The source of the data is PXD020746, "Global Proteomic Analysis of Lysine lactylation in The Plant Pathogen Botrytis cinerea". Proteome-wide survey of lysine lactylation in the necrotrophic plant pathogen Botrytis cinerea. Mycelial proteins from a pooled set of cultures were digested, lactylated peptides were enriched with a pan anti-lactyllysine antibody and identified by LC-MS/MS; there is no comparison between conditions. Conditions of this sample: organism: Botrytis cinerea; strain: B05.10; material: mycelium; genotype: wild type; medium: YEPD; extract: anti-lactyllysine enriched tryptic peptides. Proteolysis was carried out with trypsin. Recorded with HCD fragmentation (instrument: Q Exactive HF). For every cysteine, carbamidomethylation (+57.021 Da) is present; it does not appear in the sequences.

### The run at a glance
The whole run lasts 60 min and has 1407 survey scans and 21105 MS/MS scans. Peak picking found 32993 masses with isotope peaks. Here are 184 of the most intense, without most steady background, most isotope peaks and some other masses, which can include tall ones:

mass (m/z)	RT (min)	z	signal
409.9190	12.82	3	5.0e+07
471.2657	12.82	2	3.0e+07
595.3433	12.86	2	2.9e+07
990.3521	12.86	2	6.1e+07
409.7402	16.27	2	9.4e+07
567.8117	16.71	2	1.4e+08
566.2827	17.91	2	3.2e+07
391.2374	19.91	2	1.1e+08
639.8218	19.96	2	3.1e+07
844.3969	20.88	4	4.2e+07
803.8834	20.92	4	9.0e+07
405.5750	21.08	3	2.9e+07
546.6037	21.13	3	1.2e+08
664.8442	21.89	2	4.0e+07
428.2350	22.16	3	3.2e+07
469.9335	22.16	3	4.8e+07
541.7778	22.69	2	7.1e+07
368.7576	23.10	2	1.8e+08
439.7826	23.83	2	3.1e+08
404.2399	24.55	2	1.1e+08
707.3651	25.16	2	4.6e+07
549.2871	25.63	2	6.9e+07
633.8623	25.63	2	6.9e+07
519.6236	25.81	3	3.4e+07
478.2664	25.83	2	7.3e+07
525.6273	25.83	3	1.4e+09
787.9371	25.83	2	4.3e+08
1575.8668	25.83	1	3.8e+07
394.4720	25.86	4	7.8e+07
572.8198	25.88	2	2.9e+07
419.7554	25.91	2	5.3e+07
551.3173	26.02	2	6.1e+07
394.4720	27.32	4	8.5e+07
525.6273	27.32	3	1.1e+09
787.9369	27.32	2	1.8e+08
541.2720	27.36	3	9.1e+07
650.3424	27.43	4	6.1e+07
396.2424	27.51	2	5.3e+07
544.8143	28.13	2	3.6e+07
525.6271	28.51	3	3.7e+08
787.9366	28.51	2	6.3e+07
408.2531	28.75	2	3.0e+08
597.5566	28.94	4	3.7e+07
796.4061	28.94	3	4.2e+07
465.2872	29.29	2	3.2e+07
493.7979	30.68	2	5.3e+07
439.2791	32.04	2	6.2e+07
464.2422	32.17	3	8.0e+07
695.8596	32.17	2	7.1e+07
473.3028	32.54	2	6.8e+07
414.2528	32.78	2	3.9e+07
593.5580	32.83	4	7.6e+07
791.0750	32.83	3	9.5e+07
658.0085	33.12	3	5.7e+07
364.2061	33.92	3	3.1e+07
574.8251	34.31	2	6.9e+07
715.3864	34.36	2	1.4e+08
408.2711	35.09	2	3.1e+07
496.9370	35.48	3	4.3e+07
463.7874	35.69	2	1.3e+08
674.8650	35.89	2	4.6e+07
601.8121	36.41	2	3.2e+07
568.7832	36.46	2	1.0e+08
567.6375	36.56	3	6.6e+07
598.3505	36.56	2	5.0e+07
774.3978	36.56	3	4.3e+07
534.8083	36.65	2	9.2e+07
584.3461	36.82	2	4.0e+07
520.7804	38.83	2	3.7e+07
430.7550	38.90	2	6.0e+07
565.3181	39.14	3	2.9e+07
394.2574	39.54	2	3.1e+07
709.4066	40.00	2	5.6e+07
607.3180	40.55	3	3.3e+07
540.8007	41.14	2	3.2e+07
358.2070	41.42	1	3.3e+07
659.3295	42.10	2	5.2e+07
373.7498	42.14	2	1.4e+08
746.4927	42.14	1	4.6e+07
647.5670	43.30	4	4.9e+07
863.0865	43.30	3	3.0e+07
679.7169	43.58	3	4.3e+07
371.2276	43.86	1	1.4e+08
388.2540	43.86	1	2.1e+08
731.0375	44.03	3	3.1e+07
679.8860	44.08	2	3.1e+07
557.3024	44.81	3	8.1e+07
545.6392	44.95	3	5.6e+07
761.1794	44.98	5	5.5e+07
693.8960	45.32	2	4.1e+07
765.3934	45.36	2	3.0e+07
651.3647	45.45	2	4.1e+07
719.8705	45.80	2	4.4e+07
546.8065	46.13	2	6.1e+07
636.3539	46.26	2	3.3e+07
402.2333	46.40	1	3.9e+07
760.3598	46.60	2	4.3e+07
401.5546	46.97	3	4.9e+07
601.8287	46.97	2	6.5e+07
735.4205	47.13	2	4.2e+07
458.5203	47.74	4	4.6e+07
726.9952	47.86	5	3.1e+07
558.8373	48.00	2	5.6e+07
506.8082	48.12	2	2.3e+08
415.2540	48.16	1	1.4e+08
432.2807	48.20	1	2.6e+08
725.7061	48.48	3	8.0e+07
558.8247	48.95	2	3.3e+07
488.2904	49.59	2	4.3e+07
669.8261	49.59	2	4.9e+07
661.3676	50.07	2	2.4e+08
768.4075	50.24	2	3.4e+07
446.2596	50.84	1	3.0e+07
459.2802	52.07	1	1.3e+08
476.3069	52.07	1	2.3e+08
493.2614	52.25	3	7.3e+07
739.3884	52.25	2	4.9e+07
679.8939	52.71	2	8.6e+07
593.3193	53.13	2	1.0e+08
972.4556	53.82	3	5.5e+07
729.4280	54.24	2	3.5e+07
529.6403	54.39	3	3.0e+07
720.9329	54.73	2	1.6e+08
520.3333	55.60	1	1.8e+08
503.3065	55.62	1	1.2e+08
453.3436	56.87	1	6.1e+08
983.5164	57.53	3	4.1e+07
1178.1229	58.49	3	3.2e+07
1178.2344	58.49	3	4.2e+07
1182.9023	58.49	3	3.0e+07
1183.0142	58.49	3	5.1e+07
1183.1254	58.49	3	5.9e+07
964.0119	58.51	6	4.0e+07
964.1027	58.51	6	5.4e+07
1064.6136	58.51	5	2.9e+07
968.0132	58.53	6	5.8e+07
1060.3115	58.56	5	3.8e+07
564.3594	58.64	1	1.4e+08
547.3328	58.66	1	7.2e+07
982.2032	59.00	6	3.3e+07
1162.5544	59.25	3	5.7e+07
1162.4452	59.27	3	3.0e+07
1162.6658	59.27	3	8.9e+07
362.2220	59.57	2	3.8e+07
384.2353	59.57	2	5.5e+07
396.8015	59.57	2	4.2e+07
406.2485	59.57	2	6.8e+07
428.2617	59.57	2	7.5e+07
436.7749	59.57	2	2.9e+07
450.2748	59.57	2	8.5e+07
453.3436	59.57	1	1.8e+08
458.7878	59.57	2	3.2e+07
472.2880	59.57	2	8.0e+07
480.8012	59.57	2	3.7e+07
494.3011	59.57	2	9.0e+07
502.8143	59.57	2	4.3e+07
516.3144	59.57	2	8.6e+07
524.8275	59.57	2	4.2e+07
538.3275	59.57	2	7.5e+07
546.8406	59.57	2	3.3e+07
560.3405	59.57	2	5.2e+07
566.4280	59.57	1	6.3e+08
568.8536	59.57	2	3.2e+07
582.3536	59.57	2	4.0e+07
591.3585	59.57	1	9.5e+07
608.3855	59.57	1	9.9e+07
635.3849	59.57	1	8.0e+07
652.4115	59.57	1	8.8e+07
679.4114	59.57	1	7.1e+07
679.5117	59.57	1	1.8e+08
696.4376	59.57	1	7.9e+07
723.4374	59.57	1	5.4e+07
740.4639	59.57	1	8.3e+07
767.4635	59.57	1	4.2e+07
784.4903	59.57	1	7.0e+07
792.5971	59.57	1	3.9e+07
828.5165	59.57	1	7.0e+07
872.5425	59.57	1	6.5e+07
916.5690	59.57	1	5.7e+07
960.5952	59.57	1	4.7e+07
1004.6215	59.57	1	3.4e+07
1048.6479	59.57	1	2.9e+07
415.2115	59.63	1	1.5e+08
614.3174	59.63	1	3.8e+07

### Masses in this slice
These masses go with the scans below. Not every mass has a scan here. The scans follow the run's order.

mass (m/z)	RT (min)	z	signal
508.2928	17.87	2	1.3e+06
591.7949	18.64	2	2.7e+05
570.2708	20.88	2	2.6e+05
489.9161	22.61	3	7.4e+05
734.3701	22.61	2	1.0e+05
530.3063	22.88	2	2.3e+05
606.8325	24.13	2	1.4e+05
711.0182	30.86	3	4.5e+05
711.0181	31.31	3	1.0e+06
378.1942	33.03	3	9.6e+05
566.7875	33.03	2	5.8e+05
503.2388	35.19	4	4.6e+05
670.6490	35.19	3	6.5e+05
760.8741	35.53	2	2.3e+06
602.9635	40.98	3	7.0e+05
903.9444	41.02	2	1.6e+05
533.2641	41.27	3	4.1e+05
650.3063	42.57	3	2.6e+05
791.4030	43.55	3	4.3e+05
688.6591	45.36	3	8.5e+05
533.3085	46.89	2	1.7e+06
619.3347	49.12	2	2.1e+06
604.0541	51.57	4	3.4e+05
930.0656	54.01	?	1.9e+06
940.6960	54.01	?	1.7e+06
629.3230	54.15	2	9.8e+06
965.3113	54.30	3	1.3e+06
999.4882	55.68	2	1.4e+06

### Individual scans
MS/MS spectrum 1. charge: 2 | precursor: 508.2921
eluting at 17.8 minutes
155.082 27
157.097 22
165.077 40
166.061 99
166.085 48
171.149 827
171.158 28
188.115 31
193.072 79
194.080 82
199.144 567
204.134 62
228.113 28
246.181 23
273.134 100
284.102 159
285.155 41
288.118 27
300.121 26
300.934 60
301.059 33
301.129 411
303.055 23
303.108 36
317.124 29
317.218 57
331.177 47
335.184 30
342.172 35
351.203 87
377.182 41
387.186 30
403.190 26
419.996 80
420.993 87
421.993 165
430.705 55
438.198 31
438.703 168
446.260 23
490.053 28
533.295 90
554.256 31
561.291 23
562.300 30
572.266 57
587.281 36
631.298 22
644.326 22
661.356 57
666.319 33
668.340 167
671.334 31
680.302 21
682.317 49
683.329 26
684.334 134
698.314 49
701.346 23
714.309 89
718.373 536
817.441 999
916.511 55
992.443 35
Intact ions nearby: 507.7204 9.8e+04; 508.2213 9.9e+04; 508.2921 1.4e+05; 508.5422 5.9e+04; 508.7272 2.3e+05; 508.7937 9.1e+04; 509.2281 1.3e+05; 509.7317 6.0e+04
Ions assigned:
* 246.181 = y2 +VK
* 317.218 = y3 +A
* 446.260 = y4 +E
* 533.295 = y5 +S
* 661.356 = y6 +Q
* 331.177 = y6^2+
* 718.373 = y7 +G
* 817.441 = y8 +V
* 916.511 = y9 +V
* 199.144 = b2 +VV
* 644.326 = y6-17
* 701.346 = y7-17
* 171.149 = a2
* 157.097 = internal VG
* 285.155 = internal VGQ
* 288.118 = internal SEA
* 387.186 = internal SEAV
Candidate peptides: {"VVVGQSEAVK": "99%"}

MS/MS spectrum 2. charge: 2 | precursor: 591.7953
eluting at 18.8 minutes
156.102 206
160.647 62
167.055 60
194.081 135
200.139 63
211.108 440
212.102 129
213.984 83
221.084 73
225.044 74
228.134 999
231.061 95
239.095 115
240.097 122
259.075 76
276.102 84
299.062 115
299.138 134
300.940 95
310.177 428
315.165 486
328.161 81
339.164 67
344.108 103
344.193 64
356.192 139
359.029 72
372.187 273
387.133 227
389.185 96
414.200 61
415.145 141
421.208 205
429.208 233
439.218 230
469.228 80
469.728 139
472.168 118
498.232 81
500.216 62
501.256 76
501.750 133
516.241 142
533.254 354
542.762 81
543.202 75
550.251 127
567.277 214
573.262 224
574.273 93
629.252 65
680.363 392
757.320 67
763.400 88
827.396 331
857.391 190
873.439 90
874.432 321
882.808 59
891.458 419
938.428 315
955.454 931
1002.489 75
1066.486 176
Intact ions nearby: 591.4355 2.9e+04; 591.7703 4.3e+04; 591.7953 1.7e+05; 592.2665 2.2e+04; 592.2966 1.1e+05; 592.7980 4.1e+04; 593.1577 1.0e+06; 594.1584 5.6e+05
Ions assigned:
* 310.177 = y2 +YK
* 439.218 = y3 +E
* 567.277 = y4 +Q
* 680.363 = y5 +L
* 827.396 = y6 +M[+15.9949]
* 414.200 = y6^2+
* 955.454 = y7 +Q
* 228.134 = b2 +VQ
* 356.192 = b3 +Q
* 421.208 = y3-18
* 550.251 = y4-17
* 763.400 = y6-64
* 891.458 = y7-64
* 938.428 = y7-17
* 469.228 = y7-18^2+
* 1066.486 = y8-17
* 533.254 = y8-18^2+
* 211.108 = b2-17
* 339.164 = b3-17
* 200.139 = a2
* 276.102 = internal QM[+15.9949]
* 389.185 = internal QM[+15.9949]L
Candidate peptides: {"VQQM[+15.9949]LQEYK": "99%"}

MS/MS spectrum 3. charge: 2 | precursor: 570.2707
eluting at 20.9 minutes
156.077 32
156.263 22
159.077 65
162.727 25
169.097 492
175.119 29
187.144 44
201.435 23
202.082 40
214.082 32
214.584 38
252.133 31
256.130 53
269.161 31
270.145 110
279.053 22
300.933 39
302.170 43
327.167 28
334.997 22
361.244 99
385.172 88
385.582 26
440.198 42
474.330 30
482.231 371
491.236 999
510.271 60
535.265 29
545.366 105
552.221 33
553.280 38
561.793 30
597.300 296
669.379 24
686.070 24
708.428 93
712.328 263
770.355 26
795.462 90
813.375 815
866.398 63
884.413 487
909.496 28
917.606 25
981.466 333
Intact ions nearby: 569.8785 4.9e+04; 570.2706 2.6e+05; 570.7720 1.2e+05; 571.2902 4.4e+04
Ions assigned:
* 175.119 = y1 +R
* 510.271 = y4 +FST
* 597.300 = y5 +S
* 712.328 = y6 +D
* 813.375 = y7 +T
* 884.413 = y8 +A
* 981.466 = y9 +P
* 491.236 = y9^2+
* 159.077 = b2 +SA
* 256.130 = b3 +P
* 327.167 = b4 +A
* 866.398 = y8-18
* 482.231 = y9-18^2+
* 169.097 = internal AP
* 252.133 = internal PAT-18
* 270.145 = internal PAT
* 385.172 = internal PATD
Candidate peptides: {"SAPATDSFSTR": "99%"}

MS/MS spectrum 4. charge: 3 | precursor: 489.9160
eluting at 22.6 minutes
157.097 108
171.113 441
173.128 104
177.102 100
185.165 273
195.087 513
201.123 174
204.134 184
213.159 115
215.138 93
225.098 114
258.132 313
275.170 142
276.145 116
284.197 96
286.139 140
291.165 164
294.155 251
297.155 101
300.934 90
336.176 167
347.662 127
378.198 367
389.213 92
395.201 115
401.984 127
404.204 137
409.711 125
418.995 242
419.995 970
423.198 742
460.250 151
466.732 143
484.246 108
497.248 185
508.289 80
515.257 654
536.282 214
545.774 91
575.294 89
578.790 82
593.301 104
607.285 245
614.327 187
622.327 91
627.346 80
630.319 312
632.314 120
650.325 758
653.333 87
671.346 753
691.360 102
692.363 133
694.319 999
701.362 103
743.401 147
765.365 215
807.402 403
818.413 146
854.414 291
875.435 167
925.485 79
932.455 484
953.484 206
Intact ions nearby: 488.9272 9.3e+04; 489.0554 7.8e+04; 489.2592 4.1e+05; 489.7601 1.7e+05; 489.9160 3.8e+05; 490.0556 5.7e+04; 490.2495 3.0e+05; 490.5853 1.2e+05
Ions assigned:
* 204.134 = y2 +GK
* 291.165 = y3 +S
* 378.198 = y4 +S
* 515.257 = y5 +H
* 258.132 = y5^2+
* 614.327 = y6 +V
* 671.346 = y7 +G
* 336.176 = y7^2+
* 818.413 = y8 +F
* 409.711 = y8^2+
* 875.435 = y9 +G
* 932.455 = y10 +G
* 466.732 = y10^2+
* 195.087 = b2 +HG
* 294.155 = b3 +V
* 423.198 = b4 +E
* 536.282 = b5 +I
* 593.301 = b6 +G
* 297.155 = b6^2+
* 650.325 = b7 +G
* 854.414 = b9 +FG
* 953.484 = b10 +V
* 545.774 = b11^2+ +H
* 497.248 = y5-18
* 653.333 = y7-18
* 578.790 = y12-18^2+
* 276.145 = b3-18
* 575.294 = b6-18
* 632.314 = b7-18
* 395.201 = a4
* 508.289 = a5
* 622.327 = a7
* 925.485 = a10
* 157.097 = internal GV
* 171.113 = internal IG
* 225.098 = internal HS
* 286.139 = internal GVE
Candidate peptides: {"HGVEIGGFGVHSSGK": "99%"}

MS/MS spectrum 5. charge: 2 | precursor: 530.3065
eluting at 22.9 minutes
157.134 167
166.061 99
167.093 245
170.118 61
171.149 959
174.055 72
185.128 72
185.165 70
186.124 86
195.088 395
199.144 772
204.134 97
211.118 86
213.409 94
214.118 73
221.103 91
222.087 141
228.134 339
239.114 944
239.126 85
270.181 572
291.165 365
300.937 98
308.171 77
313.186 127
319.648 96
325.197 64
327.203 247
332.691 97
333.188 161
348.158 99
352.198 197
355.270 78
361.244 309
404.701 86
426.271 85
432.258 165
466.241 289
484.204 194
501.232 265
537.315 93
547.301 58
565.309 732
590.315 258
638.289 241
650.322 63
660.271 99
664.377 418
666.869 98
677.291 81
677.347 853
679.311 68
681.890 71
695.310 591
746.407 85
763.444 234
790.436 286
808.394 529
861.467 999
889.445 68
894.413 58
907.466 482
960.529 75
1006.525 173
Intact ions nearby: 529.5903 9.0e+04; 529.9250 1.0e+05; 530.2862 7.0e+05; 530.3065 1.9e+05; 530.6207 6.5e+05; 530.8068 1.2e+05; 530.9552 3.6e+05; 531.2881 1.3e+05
Ions assigned:
* 361.244 = y2 +K[+86.0368]K
* 590.315 = y5 +GGD
* 677.347 = y6 +S
* 790.436 = y7 +I
* 861.467 = y8 +A
* 960.529 = y9 +V
* 199.144 = b2 +VV
* 270.181 = b3 +A
* 171.149 = a2
Candidate peptides: {"VVAISGGDK[+86.0368]K": "85%", "something unlisted": "15%"}

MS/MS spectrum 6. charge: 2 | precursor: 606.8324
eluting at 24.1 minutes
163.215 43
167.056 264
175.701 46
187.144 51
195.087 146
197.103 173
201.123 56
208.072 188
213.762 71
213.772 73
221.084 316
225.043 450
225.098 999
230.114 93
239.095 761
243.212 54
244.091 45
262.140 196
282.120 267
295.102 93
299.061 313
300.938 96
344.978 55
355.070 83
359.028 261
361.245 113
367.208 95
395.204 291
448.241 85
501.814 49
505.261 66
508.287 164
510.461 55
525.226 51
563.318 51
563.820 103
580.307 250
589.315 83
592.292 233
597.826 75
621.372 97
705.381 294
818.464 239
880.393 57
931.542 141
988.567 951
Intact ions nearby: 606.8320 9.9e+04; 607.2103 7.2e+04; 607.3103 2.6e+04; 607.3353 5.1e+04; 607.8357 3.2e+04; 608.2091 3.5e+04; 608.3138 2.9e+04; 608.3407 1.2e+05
Ions assigned:
* 262.140 = y2 +DK
* 448.241 = y4 +SV
* 505.261 = y5 +G
* 592.292 = y6 +S
* 705.381 = y7 +L
* 818.464 = y8 +I
* 931.542 = y9 +L
* 988.567 = y10 +G
* 563.318 = y11^2+ +H
* 225.098 = b2 +SH
* 282.120 = b3 +G
* 395.204 = b4 +L
* 508.287 = b5 +I
* 621.372 = b6 +L
* 197.103 = a2
* 367.208 = a4
* 597.826 = precursor-18^2+
* 195.087 = internal HG
* 201.123 = internal LS
Candidate peptides: {"SHGLILSGSVDK": "99%"}

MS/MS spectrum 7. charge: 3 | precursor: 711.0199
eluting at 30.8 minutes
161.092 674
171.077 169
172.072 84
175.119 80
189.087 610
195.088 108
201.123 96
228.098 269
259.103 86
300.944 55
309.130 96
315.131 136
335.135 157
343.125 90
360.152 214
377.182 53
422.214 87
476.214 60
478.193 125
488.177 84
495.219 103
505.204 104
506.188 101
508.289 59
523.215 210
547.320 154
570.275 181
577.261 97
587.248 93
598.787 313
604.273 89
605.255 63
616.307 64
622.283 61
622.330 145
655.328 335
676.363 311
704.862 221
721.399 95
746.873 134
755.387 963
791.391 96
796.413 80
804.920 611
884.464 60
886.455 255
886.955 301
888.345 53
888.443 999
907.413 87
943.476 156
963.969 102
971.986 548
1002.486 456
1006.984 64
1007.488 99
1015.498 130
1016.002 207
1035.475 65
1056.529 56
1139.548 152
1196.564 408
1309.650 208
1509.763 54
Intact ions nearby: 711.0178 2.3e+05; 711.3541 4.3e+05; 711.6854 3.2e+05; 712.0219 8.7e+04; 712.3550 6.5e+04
Ions assigned:
* 175.119 = y1 +R
* 547.320 = y4 +GK[+86.0368]T
* 676.363 = y5 +E
* 791.391 = y6 +D
* 888.443 = y7 +P
* 1002.486 = y8 +N
* 1139.548 = y9 +H
* 570.275 = y9^2+
* 1196.564 = y10 +G
* 598.787 = y10^2+
* 1309.650 = y11 +I
* 655.328 = y11^2+
* 704.862 = y12^2+ +V
* 1509.763 = y13 +T
* 755.387 = y13^2+
* 804.920 = y14^2+ +V
* 886.455 = y15^2+ +Y
* 943.476 = y16^2+ +N
* 971.986 = y17^2+ +G
* 1015.498 = y18^2+ +S
* 189.087 = b2 +TS
* 360.152 = b4 +GN
* 523.215 = b5 +Y
* 622.283 = b6 +V
* 746.873 = y13-17^2+
* 796.413 = y14-17^2+
* 1006.984 = y18-17^2+
* 171.077 = b2-18
* 228.098 = b3-18
* 343.125 = b4-17
* 505.204 = b5-18
* 506.188 = b5-17
* 604.273 = b6-18
* 605.255 = b6-17
* 161.092 = a2
* 495.219 = a5
* 172.072 = internal GN
* 195.088 = internal GH
* 201.123 = internal VT
* 259.103 = internal SGN
* 309.130 = internal GHN
* 335.135 = internal GNY
* 377.182 = internal NYV
* 422.214 = internal IGHN
* 886.955 = y15^2+ isotope
* 1007.488 = y18-17^2+ isotope
* 1016.002 = y18^2+ isotope
Candidate peptides: {"TSGNYVTVIGHNPDEGK[+86.0368]TR": "75%", "something unlisted": "25%"}

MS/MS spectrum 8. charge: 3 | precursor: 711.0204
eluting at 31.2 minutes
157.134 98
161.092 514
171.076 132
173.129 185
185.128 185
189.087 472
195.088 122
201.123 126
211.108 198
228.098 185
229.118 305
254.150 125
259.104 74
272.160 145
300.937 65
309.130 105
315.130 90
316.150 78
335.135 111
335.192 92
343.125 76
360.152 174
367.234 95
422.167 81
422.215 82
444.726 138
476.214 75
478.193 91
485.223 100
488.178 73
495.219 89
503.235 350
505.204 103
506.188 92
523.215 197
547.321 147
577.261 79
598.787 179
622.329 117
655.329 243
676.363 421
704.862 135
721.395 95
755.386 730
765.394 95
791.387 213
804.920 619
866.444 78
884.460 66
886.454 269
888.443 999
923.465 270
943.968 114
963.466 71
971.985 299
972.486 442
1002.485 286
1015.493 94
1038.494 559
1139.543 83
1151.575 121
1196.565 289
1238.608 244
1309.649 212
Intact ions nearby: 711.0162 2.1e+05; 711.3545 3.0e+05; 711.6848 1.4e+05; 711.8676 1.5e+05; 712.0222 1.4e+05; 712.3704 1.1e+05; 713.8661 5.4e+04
Ions assigned:
* 547.321 = y4
* 676.363 = y5 +E
* 791.387 = y6 +D
* 888.443 = y7 +P
* 444.726 = y7^2+
* 1002.485 = y8 +N
* 1139.543 = y9 +H
* 1196.565 = y10 +G
* 598.787 = y10^2+
* 1309.649 = y11 +I
* 655.329 = y11^2+
* 704.862 = y12^2+ +V
* 755.386 = y13^2+ +T
* 804.920 = y14^2+ +V
* 886.454 = y15^2+ +Y
* 971.985 = y17^2+ +GN
* 1015.493 = y18^2+ +S
* 189.087 = b2 +TS
* 360.152 = b4 +GN
* 523.215 = b5 +Y
* 963.466 = y17-17^2+
* 171.076 = b2-18
* 228.098 = b3-18
* 343.125 = b4-17
* 505.204 = b5-18
* 506.188 = b5-17
* 161.092 = a2
* 495.219 = a5
* 173.129 = internal VT-28
* 195.088 = internal GH
* 201.123 = internal VT
* 259.104 = internal SGN
* 272.160 = internal GK[+86.0368]
* 309.130 = internal GHN
* 335.135 = internal GNY
* 422.167 = internal SGNY
* 422.215 = internal IGHN
* 972.486 = y17^2+ isotope
Candidate peptides: {"TSGNYVTVIGHNPDEGK[+86.0368]TR": "80%", "something unlisted": "20%"}

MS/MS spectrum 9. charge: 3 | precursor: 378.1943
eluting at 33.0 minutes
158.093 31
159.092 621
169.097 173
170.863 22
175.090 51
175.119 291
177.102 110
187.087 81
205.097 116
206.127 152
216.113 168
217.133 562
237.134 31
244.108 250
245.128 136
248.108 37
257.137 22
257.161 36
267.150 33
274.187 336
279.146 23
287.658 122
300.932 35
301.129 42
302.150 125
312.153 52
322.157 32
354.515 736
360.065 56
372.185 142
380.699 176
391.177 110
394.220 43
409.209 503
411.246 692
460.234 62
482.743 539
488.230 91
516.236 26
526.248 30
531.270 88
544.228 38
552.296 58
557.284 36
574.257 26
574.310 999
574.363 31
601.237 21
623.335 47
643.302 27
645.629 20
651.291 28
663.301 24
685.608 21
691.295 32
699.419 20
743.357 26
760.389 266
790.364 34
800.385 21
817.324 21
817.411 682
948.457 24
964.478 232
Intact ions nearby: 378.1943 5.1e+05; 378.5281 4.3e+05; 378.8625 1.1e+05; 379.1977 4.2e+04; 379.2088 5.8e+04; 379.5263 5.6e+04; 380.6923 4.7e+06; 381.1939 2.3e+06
Ions assigned:
* 175.119 = y1 +R
* 274.187 = y2 +V
* 411.246 = y3 +H
* 206.127 = y3^2+
* 574.310 = y4 +Y
* 287.658 = y4^2+
* 760.389 = y5 +W
* 380.699 = y5^2+
* 817.411 = y6 +G
* 409.209 = y6^2+
* 964.478 = y7 +F
* 482.743 = y7^2+
* 531.270 = y8^2+ +P
* 354.515 = y8^3+
* 169.097 = b2 +AP
* 158.093 = y1-17
* 257.161 = y2-17
* 394.220 = y3-17
* 557.284 = y4-17
* 279.146 = y4-17^2+
* 743.357 = y5-17
* 800.385 = y6-17
* 177.102 = internal FG-28
* 205.097 = internal FG
* 216.113 = internal GW-28
* 217.133 = internal PF-28
* 237.134 = internal HV
* 244.108 = internal GW
* 245.128 = internal PF
* 301.129 = internal YH
* 302.150 = internal PFG
* 391.177 = internal FGW
* 488.230 = internal PFGW
* 544.228 = internal GWYH
* 651.291 = internal PFGWY
* 159.092 = immonium W
Candidate peptides: {"APFGWYHVR": "99%"}

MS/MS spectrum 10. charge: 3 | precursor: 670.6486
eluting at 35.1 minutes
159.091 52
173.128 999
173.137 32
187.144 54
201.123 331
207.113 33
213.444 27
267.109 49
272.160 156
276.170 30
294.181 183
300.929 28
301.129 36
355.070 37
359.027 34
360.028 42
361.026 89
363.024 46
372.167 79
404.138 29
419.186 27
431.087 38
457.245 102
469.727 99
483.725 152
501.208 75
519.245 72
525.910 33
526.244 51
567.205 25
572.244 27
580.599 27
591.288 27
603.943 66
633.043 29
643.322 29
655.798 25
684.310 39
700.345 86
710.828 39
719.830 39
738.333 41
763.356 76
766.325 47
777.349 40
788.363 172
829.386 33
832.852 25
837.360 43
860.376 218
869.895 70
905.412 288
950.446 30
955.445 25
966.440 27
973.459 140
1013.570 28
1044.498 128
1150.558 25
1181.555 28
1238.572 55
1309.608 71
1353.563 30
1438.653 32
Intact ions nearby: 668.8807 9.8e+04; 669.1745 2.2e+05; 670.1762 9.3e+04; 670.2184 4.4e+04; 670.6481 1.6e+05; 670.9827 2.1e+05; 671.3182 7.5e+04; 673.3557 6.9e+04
Ions assigned:
* 294.181 = y2 +FK
* 457.245 = y3 +Y
* 643.322 = y4 +W
* 700.345 = y5 +G
* 860.376 = y6 +C
* 973.459 = y7 +I
* 1044.498 = y8 +A
* 1181.555 = y9 +H
* 591.288 = y9^2+
* 1238.572 = y10 +G
* 1309.608 = y11 +A
* 1438.653 = y12 +E
* 719.830 = y12^2+
* 788.363 = y13^2+ +H
* 869.895 = y14^2+ +Y
* 905.412 = y15^2+ +A
* 603.943 = y15^3+
* 201.123 = b2 +TV
* 272.160 = b3 +A
* 829.386 = b8
* 966.440 = b9 +H
* 483.725 = b9^2+
* 519.245 = b10^2+ +A
* 1150.558 = b11 +I
* 655.798 = b12^2+ +C
* 684.310 = b13^2+ +G
* 777.349 = b14^2+ +W
* 276.170 = y2-18
* 710.828 = y12-18^2+
* 173.128 = a2
* 267.109 = internal HE
* 301.129 = internal YH
* 372.167 = internal AYH
* 404.138 = internal CGW
* 501.208 = internal AYHE
* 567.205 = internal CGWY
* 159.091 = immonium W
Candidate peptides: {"TVAYHEAGHAICGWYFK": "99%"}

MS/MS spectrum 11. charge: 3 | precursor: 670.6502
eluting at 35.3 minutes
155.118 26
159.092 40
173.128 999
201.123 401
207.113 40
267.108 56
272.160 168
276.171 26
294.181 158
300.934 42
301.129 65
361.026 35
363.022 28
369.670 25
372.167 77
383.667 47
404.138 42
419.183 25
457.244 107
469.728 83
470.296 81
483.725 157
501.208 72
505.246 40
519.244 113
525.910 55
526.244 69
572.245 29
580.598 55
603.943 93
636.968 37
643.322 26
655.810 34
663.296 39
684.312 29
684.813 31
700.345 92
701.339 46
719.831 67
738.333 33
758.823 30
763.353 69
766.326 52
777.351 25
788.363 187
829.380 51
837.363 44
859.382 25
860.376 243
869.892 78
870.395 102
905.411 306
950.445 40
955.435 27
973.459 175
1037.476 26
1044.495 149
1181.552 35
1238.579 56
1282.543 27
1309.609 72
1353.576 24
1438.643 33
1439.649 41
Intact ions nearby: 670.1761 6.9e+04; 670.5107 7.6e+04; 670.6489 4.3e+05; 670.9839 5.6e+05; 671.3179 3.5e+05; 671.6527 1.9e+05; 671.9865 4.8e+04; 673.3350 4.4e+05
Same precursor as scan 10 and at about the same time. The peaks in common include scan 10's y9, y10, y11, y12^2+, y13^2+, y14^2+, y15^2+ and y15^3+.
Ions assigned:
* 294.181 = y2 +FK
* 457.244 = y3 +Y
* 643.322 = y4 +W
* 700.345 = y5 +G
* 860.376 = y6 +C
* 973.459 = y7 +I
* 1044.495 = y8 +A
* 1181.552 = y9 +H
* 1238.579 = y10 +G
* 1309.609 = y11 +A
* 719.831 = y12^2+ +E
* 788.363 = y13^2+ +H
* 869.892 = y14^2+ +Y
* 905.411 = y15^2+ +A
* 603.943 = y15^3+
* 636.968 = y16^3+ +V
* 201.123 = b2 +TV
* 272.160 = b3 +A
* 829.380 = b8
* 483.725 = b9^2+ +H
* 1037.476 = b10 +A
* 519.244 = b10^2+
* 684.312 = b13^2+ +ICG
* 777.351 = b14^2+ +W
* 276.171 = y2-18
* 173.128 = a2
* 267.108 = internal HE
* 301.129 = internal YH
* 372.167 = internal AYH
* 404.138 = internal CGW
* 501.208 = internal AYHE
* 159.092 = immonium W
* 684.813 = b13^2+ isotope
* 870.395 = y14^2+ isotope
Candidate peptides: {"TVAYHEAGHAICGWYFK": "99%"}

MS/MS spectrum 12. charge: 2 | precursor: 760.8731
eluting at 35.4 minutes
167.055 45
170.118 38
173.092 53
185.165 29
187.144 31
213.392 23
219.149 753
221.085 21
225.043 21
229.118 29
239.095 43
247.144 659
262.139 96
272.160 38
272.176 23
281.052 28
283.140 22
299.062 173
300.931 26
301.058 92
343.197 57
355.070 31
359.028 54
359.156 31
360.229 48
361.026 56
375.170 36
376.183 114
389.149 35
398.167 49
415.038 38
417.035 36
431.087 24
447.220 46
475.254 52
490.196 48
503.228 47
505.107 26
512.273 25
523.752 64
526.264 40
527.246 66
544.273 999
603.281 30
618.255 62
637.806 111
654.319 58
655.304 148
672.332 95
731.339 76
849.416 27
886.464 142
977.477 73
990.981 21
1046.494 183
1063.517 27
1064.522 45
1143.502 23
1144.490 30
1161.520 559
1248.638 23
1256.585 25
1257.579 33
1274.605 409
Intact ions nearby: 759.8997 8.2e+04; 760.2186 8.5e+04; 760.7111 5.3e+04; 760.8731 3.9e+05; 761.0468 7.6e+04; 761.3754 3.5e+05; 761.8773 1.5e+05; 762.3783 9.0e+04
Ions assigned:
* 262.139 = y2 +DK
* 376.183 = y3 +N
* 447.220 = y4 +A
* 544.273 = y5 +P
* 672.332 = y6 +Q
* 886.464 = y7 +K[+86.0368]
* 1046.494 = y8 +C
* 523.752 = y8^2+
* 1161.520 = y9 +D
* 1274.605 = y10 +I
* 637.806 = y10^2+
* 247.144 = b2 +FV
* 360.229 = b3 +I
* 475.254 = b4 +D
* 849.416 = b6 +CK[+86.0368]
* 977.477 = b7 +Q
* 359.156 = y3-17
* 526.264 = y5-18
* 527.246 = y5-17
* 654.319 = y6-18
* 655.304 = y6-17
* 1143.502 = y9-18
* 1144.490 = y9-17
* 1256.585 = y10-18
* 1257.579 = y10-17
* 219.149 = a2
* 229.118 = internal ID
* 283.140 = internal PAN
* 343.197 = internal K[+86.0368]Q
* 375.170 = internal CK[+86.0368]
* 389.149 = internal IDC
* 398.167 = internal PAND
* 490.196 = internal DCK[+86.0368]
* 503.228 = internal CK[+86.0368]Q
* 603.281 = internal IDCK[+86.0368]
* 618.255 = internal DCK[+86.0368]Q
Candidate peptides: {"FVIDCK[+86.0368]QPANDK": "90%"}

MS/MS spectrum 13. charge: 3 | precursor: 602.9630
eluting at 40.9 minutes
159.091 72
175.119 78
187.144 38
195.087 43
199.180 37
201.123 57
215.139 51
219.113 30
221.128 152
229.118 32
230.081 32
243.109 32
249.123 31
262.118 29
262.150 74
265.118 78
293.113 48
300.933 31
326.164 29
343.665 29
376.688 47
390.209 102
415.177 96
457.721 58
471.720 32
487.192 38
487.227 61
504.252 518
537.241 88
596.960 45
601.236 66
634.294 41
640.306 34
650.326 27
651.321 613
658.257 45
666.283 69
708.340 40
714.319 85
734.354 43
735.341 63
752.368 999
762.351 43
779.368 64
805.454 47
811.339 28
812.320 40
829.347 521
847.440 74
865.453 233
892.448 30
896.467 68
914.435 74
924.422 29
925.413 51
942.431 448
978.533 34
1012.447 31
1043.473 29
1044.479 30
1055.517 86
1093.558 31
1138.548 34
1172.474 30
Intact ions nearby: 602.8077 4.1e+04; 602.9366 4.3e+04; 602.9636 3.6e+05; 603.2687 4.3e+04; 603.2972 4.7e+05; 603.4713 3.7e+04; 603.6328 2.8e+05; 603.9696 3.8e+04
Ions assigned:
* 175.119 = y1 +R
* 262.150 = y2 +S
* 390.209 = y3 +Q
* 504.252 = y4 +N
* 651.321 = y5 +F
* 326.164 = y5^2+
* 752.368 = y6 +T
* 376.688 = y6^2+
* 865.453 = y7 +L
* 978.533 = y8 +I
* 1093.558 = y9 +D
* 293.113 = b2 +YE
* 487.192 = b4 +GH
* 601.236 = b5 +N
* 714.319 = b6 +I
* 829.347 = b7 +D
* 415.177 = b7^2+
* 942.431 = b8 +I
* 471.720 = b8^2+
* 1055.517 = b9 +L
* 487.227 = y4-17
* 634.294 = y5-17
* 734.354 = y6-18
* 735.341 = y6-17
* 847.440 = y7-18
* 811.339 = b7-18
* 812.320 = b7-17
* 924.422 = b8-18
* 925.413 = b8-17
* 1138.548 = b10-18
* 265.118 = a2
* 914.435 = a8
* 596.960 = precursor-18^3+
* 187.144 = internal LT-28
* 195.087 = internal GH
* 201.123 = internal ID-28
* 215.139 = internal LT
* 221.128 = internal TF-28
* 229.118 = internal ID
* 243.109 = internal NQ
* 249.123 = internal TF
* 262.118 = internal FN
Candidate peptides: {"YEGHNIDILTFNQSR": "99%"}

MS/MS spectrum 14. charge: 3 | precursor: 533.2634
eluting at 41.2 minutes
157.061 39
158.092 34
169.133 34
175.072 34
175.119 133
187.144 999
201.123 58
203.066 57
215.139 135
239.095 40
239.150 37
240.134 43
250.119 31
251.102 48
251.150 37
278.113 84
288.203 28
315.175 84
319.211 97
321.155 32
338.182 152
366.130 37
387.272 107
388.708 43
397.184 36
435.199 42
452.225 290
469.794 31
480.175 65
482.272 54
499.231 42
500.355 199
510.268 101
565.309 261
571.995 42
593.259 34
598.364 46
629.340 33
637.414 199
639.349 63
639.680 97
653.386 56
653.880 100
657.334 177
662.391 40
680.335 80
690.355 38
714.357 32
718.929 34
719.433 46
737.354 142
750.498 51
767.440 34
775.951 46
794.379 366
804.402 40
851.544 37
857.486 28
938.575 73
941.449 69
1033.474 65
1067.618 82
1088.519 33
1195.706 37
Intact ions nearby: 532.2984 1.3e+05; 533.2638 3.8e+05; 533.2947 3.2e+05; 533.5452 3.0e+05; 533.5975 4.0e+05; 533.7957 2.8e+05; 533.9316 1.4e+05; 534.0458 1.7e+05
Ions assigned:
* 175.119 = y1 +R
* 338.182 = y2 +Y
* 452.225 = y3 +N
* 565.309 = y4 +L
* 680.335 = y5 +D
* 737.354 = y6 +G
* 794.379 = y7 +G
* 941.449 = y8 +F
* 1088.519 = y9 +F
* 397.184 = b4
* 510.268 = b5 +L
* 657.334 = b6 +F
* 804.402 = b7 +F
* 1033.474 = b10 +GGD
* 158.092 = y1-17
* 321.155 = y2-17
* 435.199 = y3-17
* 482.272 = a5
* 629.340 = a6
Candidate peptides: {"ATSHLFFGGDLNYR": "99%"}

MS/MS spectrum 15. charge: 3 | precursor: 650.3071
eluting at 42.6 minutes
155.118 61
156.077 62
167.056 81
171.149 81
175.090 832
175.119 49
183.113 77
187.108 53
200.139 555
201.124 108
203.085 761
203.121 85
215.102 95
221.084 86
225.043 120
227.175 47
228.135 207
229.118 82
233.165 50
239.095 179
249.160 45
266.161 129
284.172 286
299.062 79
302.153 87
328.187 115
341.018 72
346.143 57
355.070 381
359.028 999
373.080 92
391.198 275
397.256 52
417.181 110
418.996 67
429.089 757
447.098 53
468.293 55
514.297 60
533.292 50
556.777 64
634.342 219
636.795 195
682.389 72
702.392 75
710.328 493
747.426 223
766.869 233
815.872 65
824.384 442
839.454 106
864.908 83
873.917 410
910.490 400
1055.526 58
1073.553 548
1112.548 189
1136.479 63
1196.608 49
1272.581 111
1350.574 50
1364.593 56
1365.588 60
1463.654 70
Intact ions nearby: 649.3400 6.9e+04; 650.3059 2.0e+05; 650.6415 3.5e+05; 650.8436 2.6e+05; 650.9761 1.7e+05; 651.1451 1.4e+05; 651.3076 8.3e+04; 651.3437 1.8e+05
Ions assigned:
* 284.172 = y2 +HK
* 397.256 = y3 +I
* 468.293 = y4 +A
* 702.392 = y6 +SF
* 839.454 = y7 +H
* 1055.526 = y9 +SE
* 1112.548 = y10 +G
* 556.777 = y10^2+
* 1272.581 = y11 +C
* 636.795 = y11^2+
* 710.328 = y12^2+ +F
* 766.869 = y13^2+ +I
* 824.384 = y14^2+ +D
* 873.917 = y15^2+ +V
* 203.085 = b2 +AM
* 302.153 = b3 +V
* 417.181 = b4 +D
* 266.161 = y2-18
* 815.872 = y14-17^2+
* 864.908 = y15-18^2+
* 175.090 = a2
* 328.187 = internal VDI
* 346.143 = internal MVD
Candidate peptides: {"AMVDIFCGSEHSFAIHK": "99%"}

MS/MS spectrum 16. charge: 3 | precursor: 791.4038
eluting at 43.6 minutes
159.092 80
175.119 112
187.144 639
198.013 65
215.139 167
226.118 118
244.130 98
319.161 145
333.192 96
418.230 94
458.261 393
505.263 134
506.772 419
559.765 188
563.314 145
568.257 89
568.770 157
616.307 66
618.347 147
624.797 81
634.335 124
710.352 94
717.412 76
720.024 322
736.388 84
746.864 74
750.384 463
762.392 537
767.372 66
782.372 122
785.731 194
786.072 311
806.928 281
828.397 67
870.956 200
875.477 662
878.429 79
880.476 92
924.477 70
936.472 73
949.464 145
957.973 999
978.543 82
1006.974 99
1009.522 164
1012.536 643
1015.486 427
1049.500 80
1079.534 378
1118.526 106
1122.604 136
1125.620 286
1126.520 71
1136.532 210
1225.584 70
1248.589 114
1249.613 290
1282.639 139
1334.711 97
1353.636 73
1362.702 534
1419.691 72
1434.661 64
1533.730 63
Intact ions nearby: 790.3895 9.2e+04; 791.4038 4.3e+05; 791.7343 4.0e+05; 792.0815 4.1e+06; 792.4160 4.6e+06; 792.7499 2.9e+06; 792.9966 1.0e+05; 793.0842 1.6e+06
Ions assigned:
* 319.161 = y3 +GDK
* 418.230 = y4 +V
* 505.263 = y5 +S
* 618.347 = y6 +L
* 717.412 = y7 +V
* 880.476 = y8 +Y
* 1009.522 = y9 +E
* 1122.604 = y10 +I
* 1282.639 = y11 +C
* 1419.691 = y12 +H
* 710.352 = y12^2+
* 1533.730 = y13 +N
* 767.372 = y13^2+
* 957.973 = y17^2+
* 1015.486 = y18^2+ +D
* 1079.534 = y19^2+ +K
* 720.024 = y19^3+
* 215.139 = b2 +TL
* 458.261 = b4 +KD
* 746.864 = b13^2+
* 828.397 = b14^2+ +Y
* 244.130 = y2-18
* 949.464 = y17-17^2+
* 1006.974 = y18-17^2+
* 936.472 = b9-17
* 187.144 = a2
* 785.731 = precursor-17^3+
* 786.072 = precursor-17^3+ isotope
Candidate peptides: {"TLKDPANVNHCIEYVLSVGDK": "99%"}

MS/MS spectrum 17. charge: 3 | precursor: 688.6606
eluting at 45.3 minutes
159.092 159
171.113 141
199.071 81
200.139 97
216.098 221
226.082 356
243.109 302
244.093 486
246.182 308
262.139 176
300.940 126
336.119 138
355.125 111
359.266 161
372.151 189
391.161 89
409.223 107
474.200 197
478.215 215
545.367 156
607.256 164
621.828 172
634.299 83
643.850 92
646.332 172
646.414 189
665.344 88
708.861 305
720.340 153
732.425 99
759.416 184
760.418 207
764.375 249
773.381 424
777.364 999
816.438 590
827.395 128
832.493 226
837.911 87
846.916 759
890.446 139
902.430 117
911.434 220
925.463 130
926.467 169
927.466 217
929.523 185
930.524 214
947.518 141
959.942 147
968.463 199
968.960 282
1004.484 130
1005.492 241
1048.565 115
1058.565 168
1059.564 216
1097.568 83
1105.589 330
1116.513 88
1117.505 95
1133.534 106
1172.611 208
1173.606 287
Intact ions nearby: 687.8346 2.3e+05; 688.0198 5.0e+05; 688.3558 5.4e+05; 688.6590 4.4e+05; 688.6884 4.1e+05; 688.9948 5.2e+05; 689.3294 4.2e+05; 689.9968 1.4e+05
Ions assigned:
* 246.182 = y2 +VK
* 359.266 = y3 +L
* 545.367 = y5 +SV
* 646.414 = y6 +T
* 832.493 = y7 +W
* 947.518 = y8 +D
* 1048.565 = y9 +T
* 1105.589 = y10 +G
* 621.828 = y11^2+ +H
* 665.344 = y12^2+ +S
* 708.861 = y13^2+ +S
* 773.381 = y14^2+ +E
* 846.916 = y15^2+ +F
* 911.434 = y16^2+ +E
* 968.463 = y17^2+ +N
* 243.109 = b3 +GAN
* 372.151 = b4 +E
* 764.375 = y14-18^2+
* 837.911 = y15-18^2+
* 902.430 = y16-18^2+
* 959.942 = y17-17^2+
* 226.082 = b3-17
* 355.125 = b4-17
* 216.098 = internal NE-28
* 244.093 = internal NE
* 391.161 = internal NEF
* 159.092 = immonium W
* 968.960 = y17^2+ isotope
Candidate peptides: {"GANEFESSHGTDWTSVLVK": "99%"}

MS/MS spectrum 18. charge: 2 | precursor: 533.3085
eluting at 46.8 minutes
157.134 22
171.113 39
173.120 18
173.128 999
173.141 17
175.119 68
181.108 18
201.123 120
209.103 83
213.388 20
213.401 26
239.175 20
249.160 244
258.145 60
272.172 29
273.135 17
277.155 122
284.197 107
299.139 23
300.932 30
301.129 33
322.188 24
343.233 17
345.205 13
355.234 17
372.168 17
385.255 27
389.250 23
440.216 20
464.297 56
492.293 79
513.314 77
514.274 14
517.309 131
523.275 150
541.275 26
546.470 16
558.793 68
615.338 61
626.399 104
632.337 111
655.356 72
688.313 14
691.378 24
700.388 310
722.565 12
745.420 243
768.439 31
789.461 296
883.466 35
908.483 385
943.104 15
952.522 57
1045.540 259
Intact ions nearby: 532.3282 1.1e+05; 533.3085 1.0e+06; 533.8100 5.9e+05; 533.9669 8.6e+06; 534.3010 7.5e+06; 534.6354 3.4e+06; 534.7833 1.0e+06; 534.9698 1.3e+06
Ions assigned:
* 175.119 = y1 +R
* 272.172 = y2 +P
* 385.255 = y3 +L
* 513.314 = y4 +Q
* 626.399 = y5 +I
* 789.461 = y6 +Y
* 952.522 = y7 +Y
* 277.155 = b2 +LY
* 440.216 = b3 +Y
* 249.160 = a2
* 355.234 = internal IQL
Candidate peptides: {"LYYIQLPR": "99%"}

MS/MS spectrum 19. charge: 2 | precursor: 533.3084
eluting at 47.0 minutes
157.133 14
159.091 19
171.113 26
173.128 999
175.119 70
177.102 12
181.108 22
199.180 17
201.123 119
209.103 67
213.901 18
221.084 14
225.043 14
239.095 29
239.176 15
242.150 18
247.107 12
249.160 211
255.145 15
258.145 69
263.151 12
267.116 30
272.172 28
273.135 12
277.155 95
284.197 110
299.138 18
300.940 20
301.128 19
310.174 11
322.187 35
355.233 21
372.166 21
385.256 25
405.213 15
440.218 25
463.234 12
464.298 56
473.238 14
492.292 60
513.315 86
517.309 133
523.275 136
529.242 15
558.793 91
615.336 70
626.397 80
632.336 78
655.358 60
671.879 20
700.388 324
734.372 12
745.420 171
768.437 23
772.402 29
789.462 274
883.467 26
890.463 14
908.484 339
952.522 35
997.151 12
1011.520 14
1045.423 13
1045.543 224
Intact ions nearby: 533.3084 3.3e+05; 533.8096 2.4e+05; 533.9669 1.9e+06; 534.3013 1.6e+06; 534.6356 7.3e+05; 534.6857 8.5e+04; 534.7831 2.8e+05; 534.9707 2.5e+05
Same precursor as scan 18 and at about the same time. Recurring here: scan 18's b3, y1, y2, y3, y4, y5, y6 and y7.
Ions assigned:
* 175.119 = y1 +R
* 272.172 = y2 +P
* 385.256 = y3 +L
* 513.315 = y4 +Q
* 626.397 = y5 +I
* 789.462 = y6 +Y
* 952.522 = y7 +Y
* 277.155 = b2 +LY
* 440.218 = b3 +Y
* 255.145 = y2-17
* 249.160 = a2
* 355.233 = internal IQL
* 405.213 = internal YIQ
Candidate peptides: {"LYYIQLPR": "99%"}

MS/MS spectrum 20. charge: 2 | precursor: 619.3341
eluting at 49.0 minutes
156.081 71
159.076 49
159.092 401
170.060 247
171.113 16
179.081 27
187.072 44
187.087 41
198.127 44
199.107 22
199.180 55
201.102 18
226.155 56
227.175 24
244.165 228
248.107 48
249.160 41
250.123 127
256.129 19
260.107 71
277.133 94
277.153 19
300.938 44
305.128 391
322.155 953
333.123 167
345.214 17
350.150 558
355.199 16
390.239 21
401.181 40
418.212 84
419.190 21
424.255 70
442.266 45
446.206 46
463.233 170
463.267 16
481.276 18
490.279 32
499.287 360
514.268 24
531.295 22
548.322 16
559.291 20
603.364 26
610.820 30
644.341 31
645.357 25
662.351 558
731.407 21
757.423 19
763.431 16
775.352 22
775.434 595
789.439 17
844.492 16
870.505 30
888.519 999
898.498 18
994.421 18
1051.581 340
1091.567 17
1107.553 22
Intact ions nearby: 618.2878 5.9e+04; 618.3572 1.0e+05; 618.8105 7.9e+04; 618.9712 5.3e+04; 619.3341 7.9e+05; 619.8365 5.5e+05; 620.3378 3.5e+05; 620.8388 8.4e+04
Ions assigned:
* 244.165 = y2 +PK
* 345.214 = y3 +T
* 442.266 = y4 +P
* 499.287 = y5 +G
* 662.351 = y6 +Y
* 775.434 = y7 +I
* 888.519 = y8 +I
* 1051.581 = y9 +Y
* 350.150 = b2 +WY
* 463.233 = b3 +I
* 226.155 = y2-18
* 424.255 = y4-18
* 481.276 = y5-18
* 644.341 = y6-18
* 757.423 = y7-18
* 870.505 = y8-18
* 322.155 = a2
* 610.820 = precursor-17^2+
* 171.113 = internal PT-28
* 199.107 = internal PT
* 199.180 = internal II-28
* 227.175 = internal II
* 249.160 = internal YI-28
* 256.129 = internal GPT
* 277.153 = internal YI
* 390.239 = internal YII
* 419.190 = internal YGPT
* 159.092 = immonium W
Candidate peptides: {"WYIIYGPTPK": "99%"}

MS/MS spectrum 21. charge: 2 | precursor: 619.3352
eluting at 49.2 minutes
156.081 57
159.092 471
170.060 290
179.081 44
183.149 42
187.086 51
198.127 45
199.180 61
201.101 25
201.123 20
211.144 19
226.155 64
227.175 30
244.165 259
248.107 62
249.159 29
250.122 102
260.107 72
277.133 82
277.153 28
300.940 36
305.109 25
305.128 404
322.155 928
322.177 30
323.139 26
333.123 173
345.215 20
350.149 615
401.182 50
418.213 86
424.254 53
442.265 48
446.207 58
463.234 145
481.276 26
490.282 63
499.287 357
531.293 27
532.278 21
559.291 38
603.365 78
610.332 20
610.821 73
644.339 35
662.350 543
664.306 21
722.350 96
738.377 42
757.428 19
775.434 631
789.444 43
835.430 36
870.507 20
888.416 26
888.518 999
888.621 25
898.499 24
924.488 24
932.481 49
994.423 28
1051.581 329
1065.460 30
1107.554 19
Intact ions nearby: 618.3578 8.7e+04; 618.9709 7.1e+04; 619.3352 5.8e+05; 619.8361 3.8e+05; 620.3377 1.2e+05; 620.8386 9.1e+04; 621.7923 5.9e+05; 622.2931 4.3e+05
The same precursor as scan 20 and at about the same time. Recurring here: scan 20's y2, y3, y4, y5, y6, y7, y8 and y9.
Ions assigned:
* 244.165 = y2 +PK
* 345.215 = y3 +T
* 442.265 = y4 +P
* 499.287 = y5 +G
* 662.350 = y6 +Y
* 775.434 = y7 +I
* 888.518 = y8 +I
* 1051.581 = y9 +Y
* 350.149 = b2 +WY
* 463.234 = b3 +I
* 226.155 = y2-18
* 424.254 = y4-18
* 481.276 = y5-18
* 644.339 = y6-18
* 757.428 = y7-18
* 870.507 = y8-18
* 322.155 = a2
* 610.332 = precursor-18^2+
* 610.821 = precursor-17^2+
* 199.180 = internal II-28
* 227.175 = internal II
* 249.159 = internal YI-28
* 277.153 = internal YI
* 159.092 = immonium W
Candidate peptides: {"WYIIYGPTPK": "99%"}

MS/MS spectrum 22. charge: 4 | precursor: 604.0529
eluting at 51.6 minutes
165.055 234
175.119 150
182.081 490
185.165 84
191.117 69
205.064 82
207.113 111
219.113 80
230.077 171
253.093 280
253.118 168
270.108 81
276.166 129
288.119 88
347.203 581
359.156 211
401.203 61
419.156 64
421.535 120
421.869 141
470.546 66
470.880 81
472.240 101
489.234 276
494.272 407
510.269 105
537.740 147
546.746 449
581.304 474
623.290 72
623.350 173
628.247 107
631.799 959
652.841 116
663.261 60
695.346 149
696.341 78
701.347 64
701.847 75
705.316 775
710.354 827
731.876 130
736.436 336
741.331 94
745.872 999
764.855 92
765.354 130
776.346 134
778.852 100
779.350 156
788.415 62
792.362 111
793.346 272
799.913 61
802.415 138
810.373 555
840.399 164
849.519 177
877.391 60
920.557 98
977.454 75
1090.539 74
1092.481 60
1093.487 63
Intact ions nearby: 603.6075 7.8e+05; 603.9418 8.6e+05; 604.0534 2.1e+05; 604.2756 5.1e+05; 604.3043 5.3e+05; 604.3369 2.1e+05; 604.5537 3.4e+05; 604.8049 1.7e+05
Ions assigned:
* 175.119 = y1 +R
* 276.166 = y2 +T
* 347.203 = y3 +A
* 494.272 = y4 +F
* 581.304 = y5 +S
* 695.346 = y6 +N
* 810.373 = y7 +D
* 253.093 = b2 +HD
* 628.247 = b6
* 741.331 = b7 +I
* 840.399 = b8 +V
* 977.454 = b9 +H
* 489.234 = b9^2+
* 1090.539 = b10 +I
* 652.841 = b11^2+ +K[+86.0368]
* 710.354 = b12^2+ +D
* 745.872 = b13^2+ +A
* 802.415 = b14^2+ +I
* 792.362 = y7-18
* 793.346 = y7-17
* 546.746 = y10-17^2+
* 701.347 = b12-18^2+
* 701.847 = b12-17^2+
* 191.117 = internal FA-28
* 219.113 = internal FA
* 230.077 = internal DN
* 401.203 = internal K[+86.0368]DA
Candidate peptides: {"HDGGFNIVHIK[+86.0368]DAIDNSFATR": "90%"}

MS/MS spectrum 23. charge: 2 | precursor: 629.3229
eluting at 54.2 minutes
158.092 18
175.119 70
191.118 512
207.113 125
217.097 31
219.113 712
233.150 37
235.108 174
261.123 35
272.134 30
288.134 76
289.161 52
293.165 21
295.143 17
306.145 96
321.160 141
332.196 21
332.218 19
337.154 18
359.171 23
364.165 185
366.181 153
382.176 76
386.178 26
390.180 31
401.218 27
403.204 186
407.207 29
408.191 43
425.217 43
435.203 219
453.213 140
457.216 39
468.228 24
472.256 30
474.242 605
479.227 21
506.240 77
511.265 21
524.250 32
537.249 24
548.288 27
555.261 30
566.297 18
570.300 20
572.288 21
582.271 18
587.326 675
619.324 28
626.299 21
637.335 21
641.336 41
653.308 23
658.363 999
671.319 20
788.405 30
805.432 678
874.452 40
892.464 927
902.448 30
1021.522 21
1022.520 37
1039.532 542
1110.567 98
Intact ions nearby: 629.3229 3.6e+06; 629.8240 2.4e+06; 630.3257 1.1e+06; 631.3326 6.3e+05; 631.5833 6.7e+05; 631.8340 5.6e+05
Ions assigned:
* 175.119 = y1 +R
* 289.161 = y2 +N
* 403.204 = y3 +N
* 474.242 = y4 +A
* 587.326 = y5 +L
* 658.363 = y6 +A
* 805.432 = y7 +F
* 892.464 = y8 +S
* 1039.532 = y9 +F
* 1110.567 = y10 +A
* 219.113 = b2 +FA
* 366.181 = b3 +F
* 453.213 = b4 +S
* 671.319 = b6 +FA
* 158.092 = y1-17
* 272.134 = y2-17
* 386.178 = y3-17
* 457.216 = y4-17
* 570.300 = y5-17
* 641.336 = y6-17
* 788.405 = y7-17
* 874.452 = y8-18
* 1021.522 = y9-18
* 511.265 = y9-18^2+
* 435.203 = b4-18
* 582.271 = b5-18
* 653.308 = b6-18
* 191.118 = a2
* 425.217 = a4
* 207.113 = internal FS-28
* 217.097 = internal FS-18
* 235.108 = internal FS
* 288.134 = internal AFS-18
* 306.145 = internal AFS
* 332.196 = internal FAL
* 364.165 = internal FSF-18
* 382.176 = internal FSF
Candidate peptides: {"FAFSFALANNR": "99%"}

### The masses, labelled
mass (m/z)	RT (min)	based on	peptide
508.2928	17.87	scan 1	VVVGQSEAVK
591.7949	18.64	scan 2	VQQM[+15.9949]LQEYK
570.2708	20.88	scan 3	SAPATDSFSTR
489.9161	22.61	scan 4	HGVEIGGFGVHSSGK
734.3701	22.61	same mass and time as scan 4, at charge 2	HGVEIGGFGVHSSGK
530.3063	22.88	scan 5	VVAISGGDK[+86.0368]K
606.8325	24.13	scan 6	SHGLILSGSVDK
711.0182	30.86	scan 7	TSGNYVTVIGHNPDEGK[+86.0368]TR (uncertain)
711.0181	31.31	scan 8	TSGNYVTVIGHNPDEGK[+86.0368]TR (uncertain)
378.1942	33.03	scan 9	APFGWYHVR
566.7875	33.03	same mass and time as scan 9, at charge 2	APFGWYHVR
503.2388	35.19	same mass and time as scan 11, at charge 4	TVAYHEAGHAICGWYFK
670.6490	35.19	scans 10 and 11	TVAYHEAGHAICGWYFK
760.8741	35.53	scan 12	FVIDCK[+86.0368]QPANDK
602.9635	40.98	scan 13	YEGHNIDILTFNQSR
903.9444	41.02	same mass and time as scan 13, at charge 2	YEGHNIDILTFNQSR
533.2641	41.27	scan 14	ATSHLFFGGDLNYR
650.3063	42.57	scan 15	AMVDIFCGSEHSFAIHK
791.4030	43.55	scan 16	TLKDPANVNHCIEYVLSVGDK
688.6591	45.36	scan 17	GANEFESSHGTDWTSVLVK
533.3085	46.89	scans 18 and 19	LYYIQLPR
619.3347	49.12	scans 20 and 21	WYIIYGPTPK
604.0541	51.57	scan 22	HDGGFNIVHIK[+86.0368]DAIDNSFATR
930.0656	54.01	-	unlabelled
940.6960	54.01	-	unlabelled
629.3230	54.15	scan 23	FAFSFALANNR
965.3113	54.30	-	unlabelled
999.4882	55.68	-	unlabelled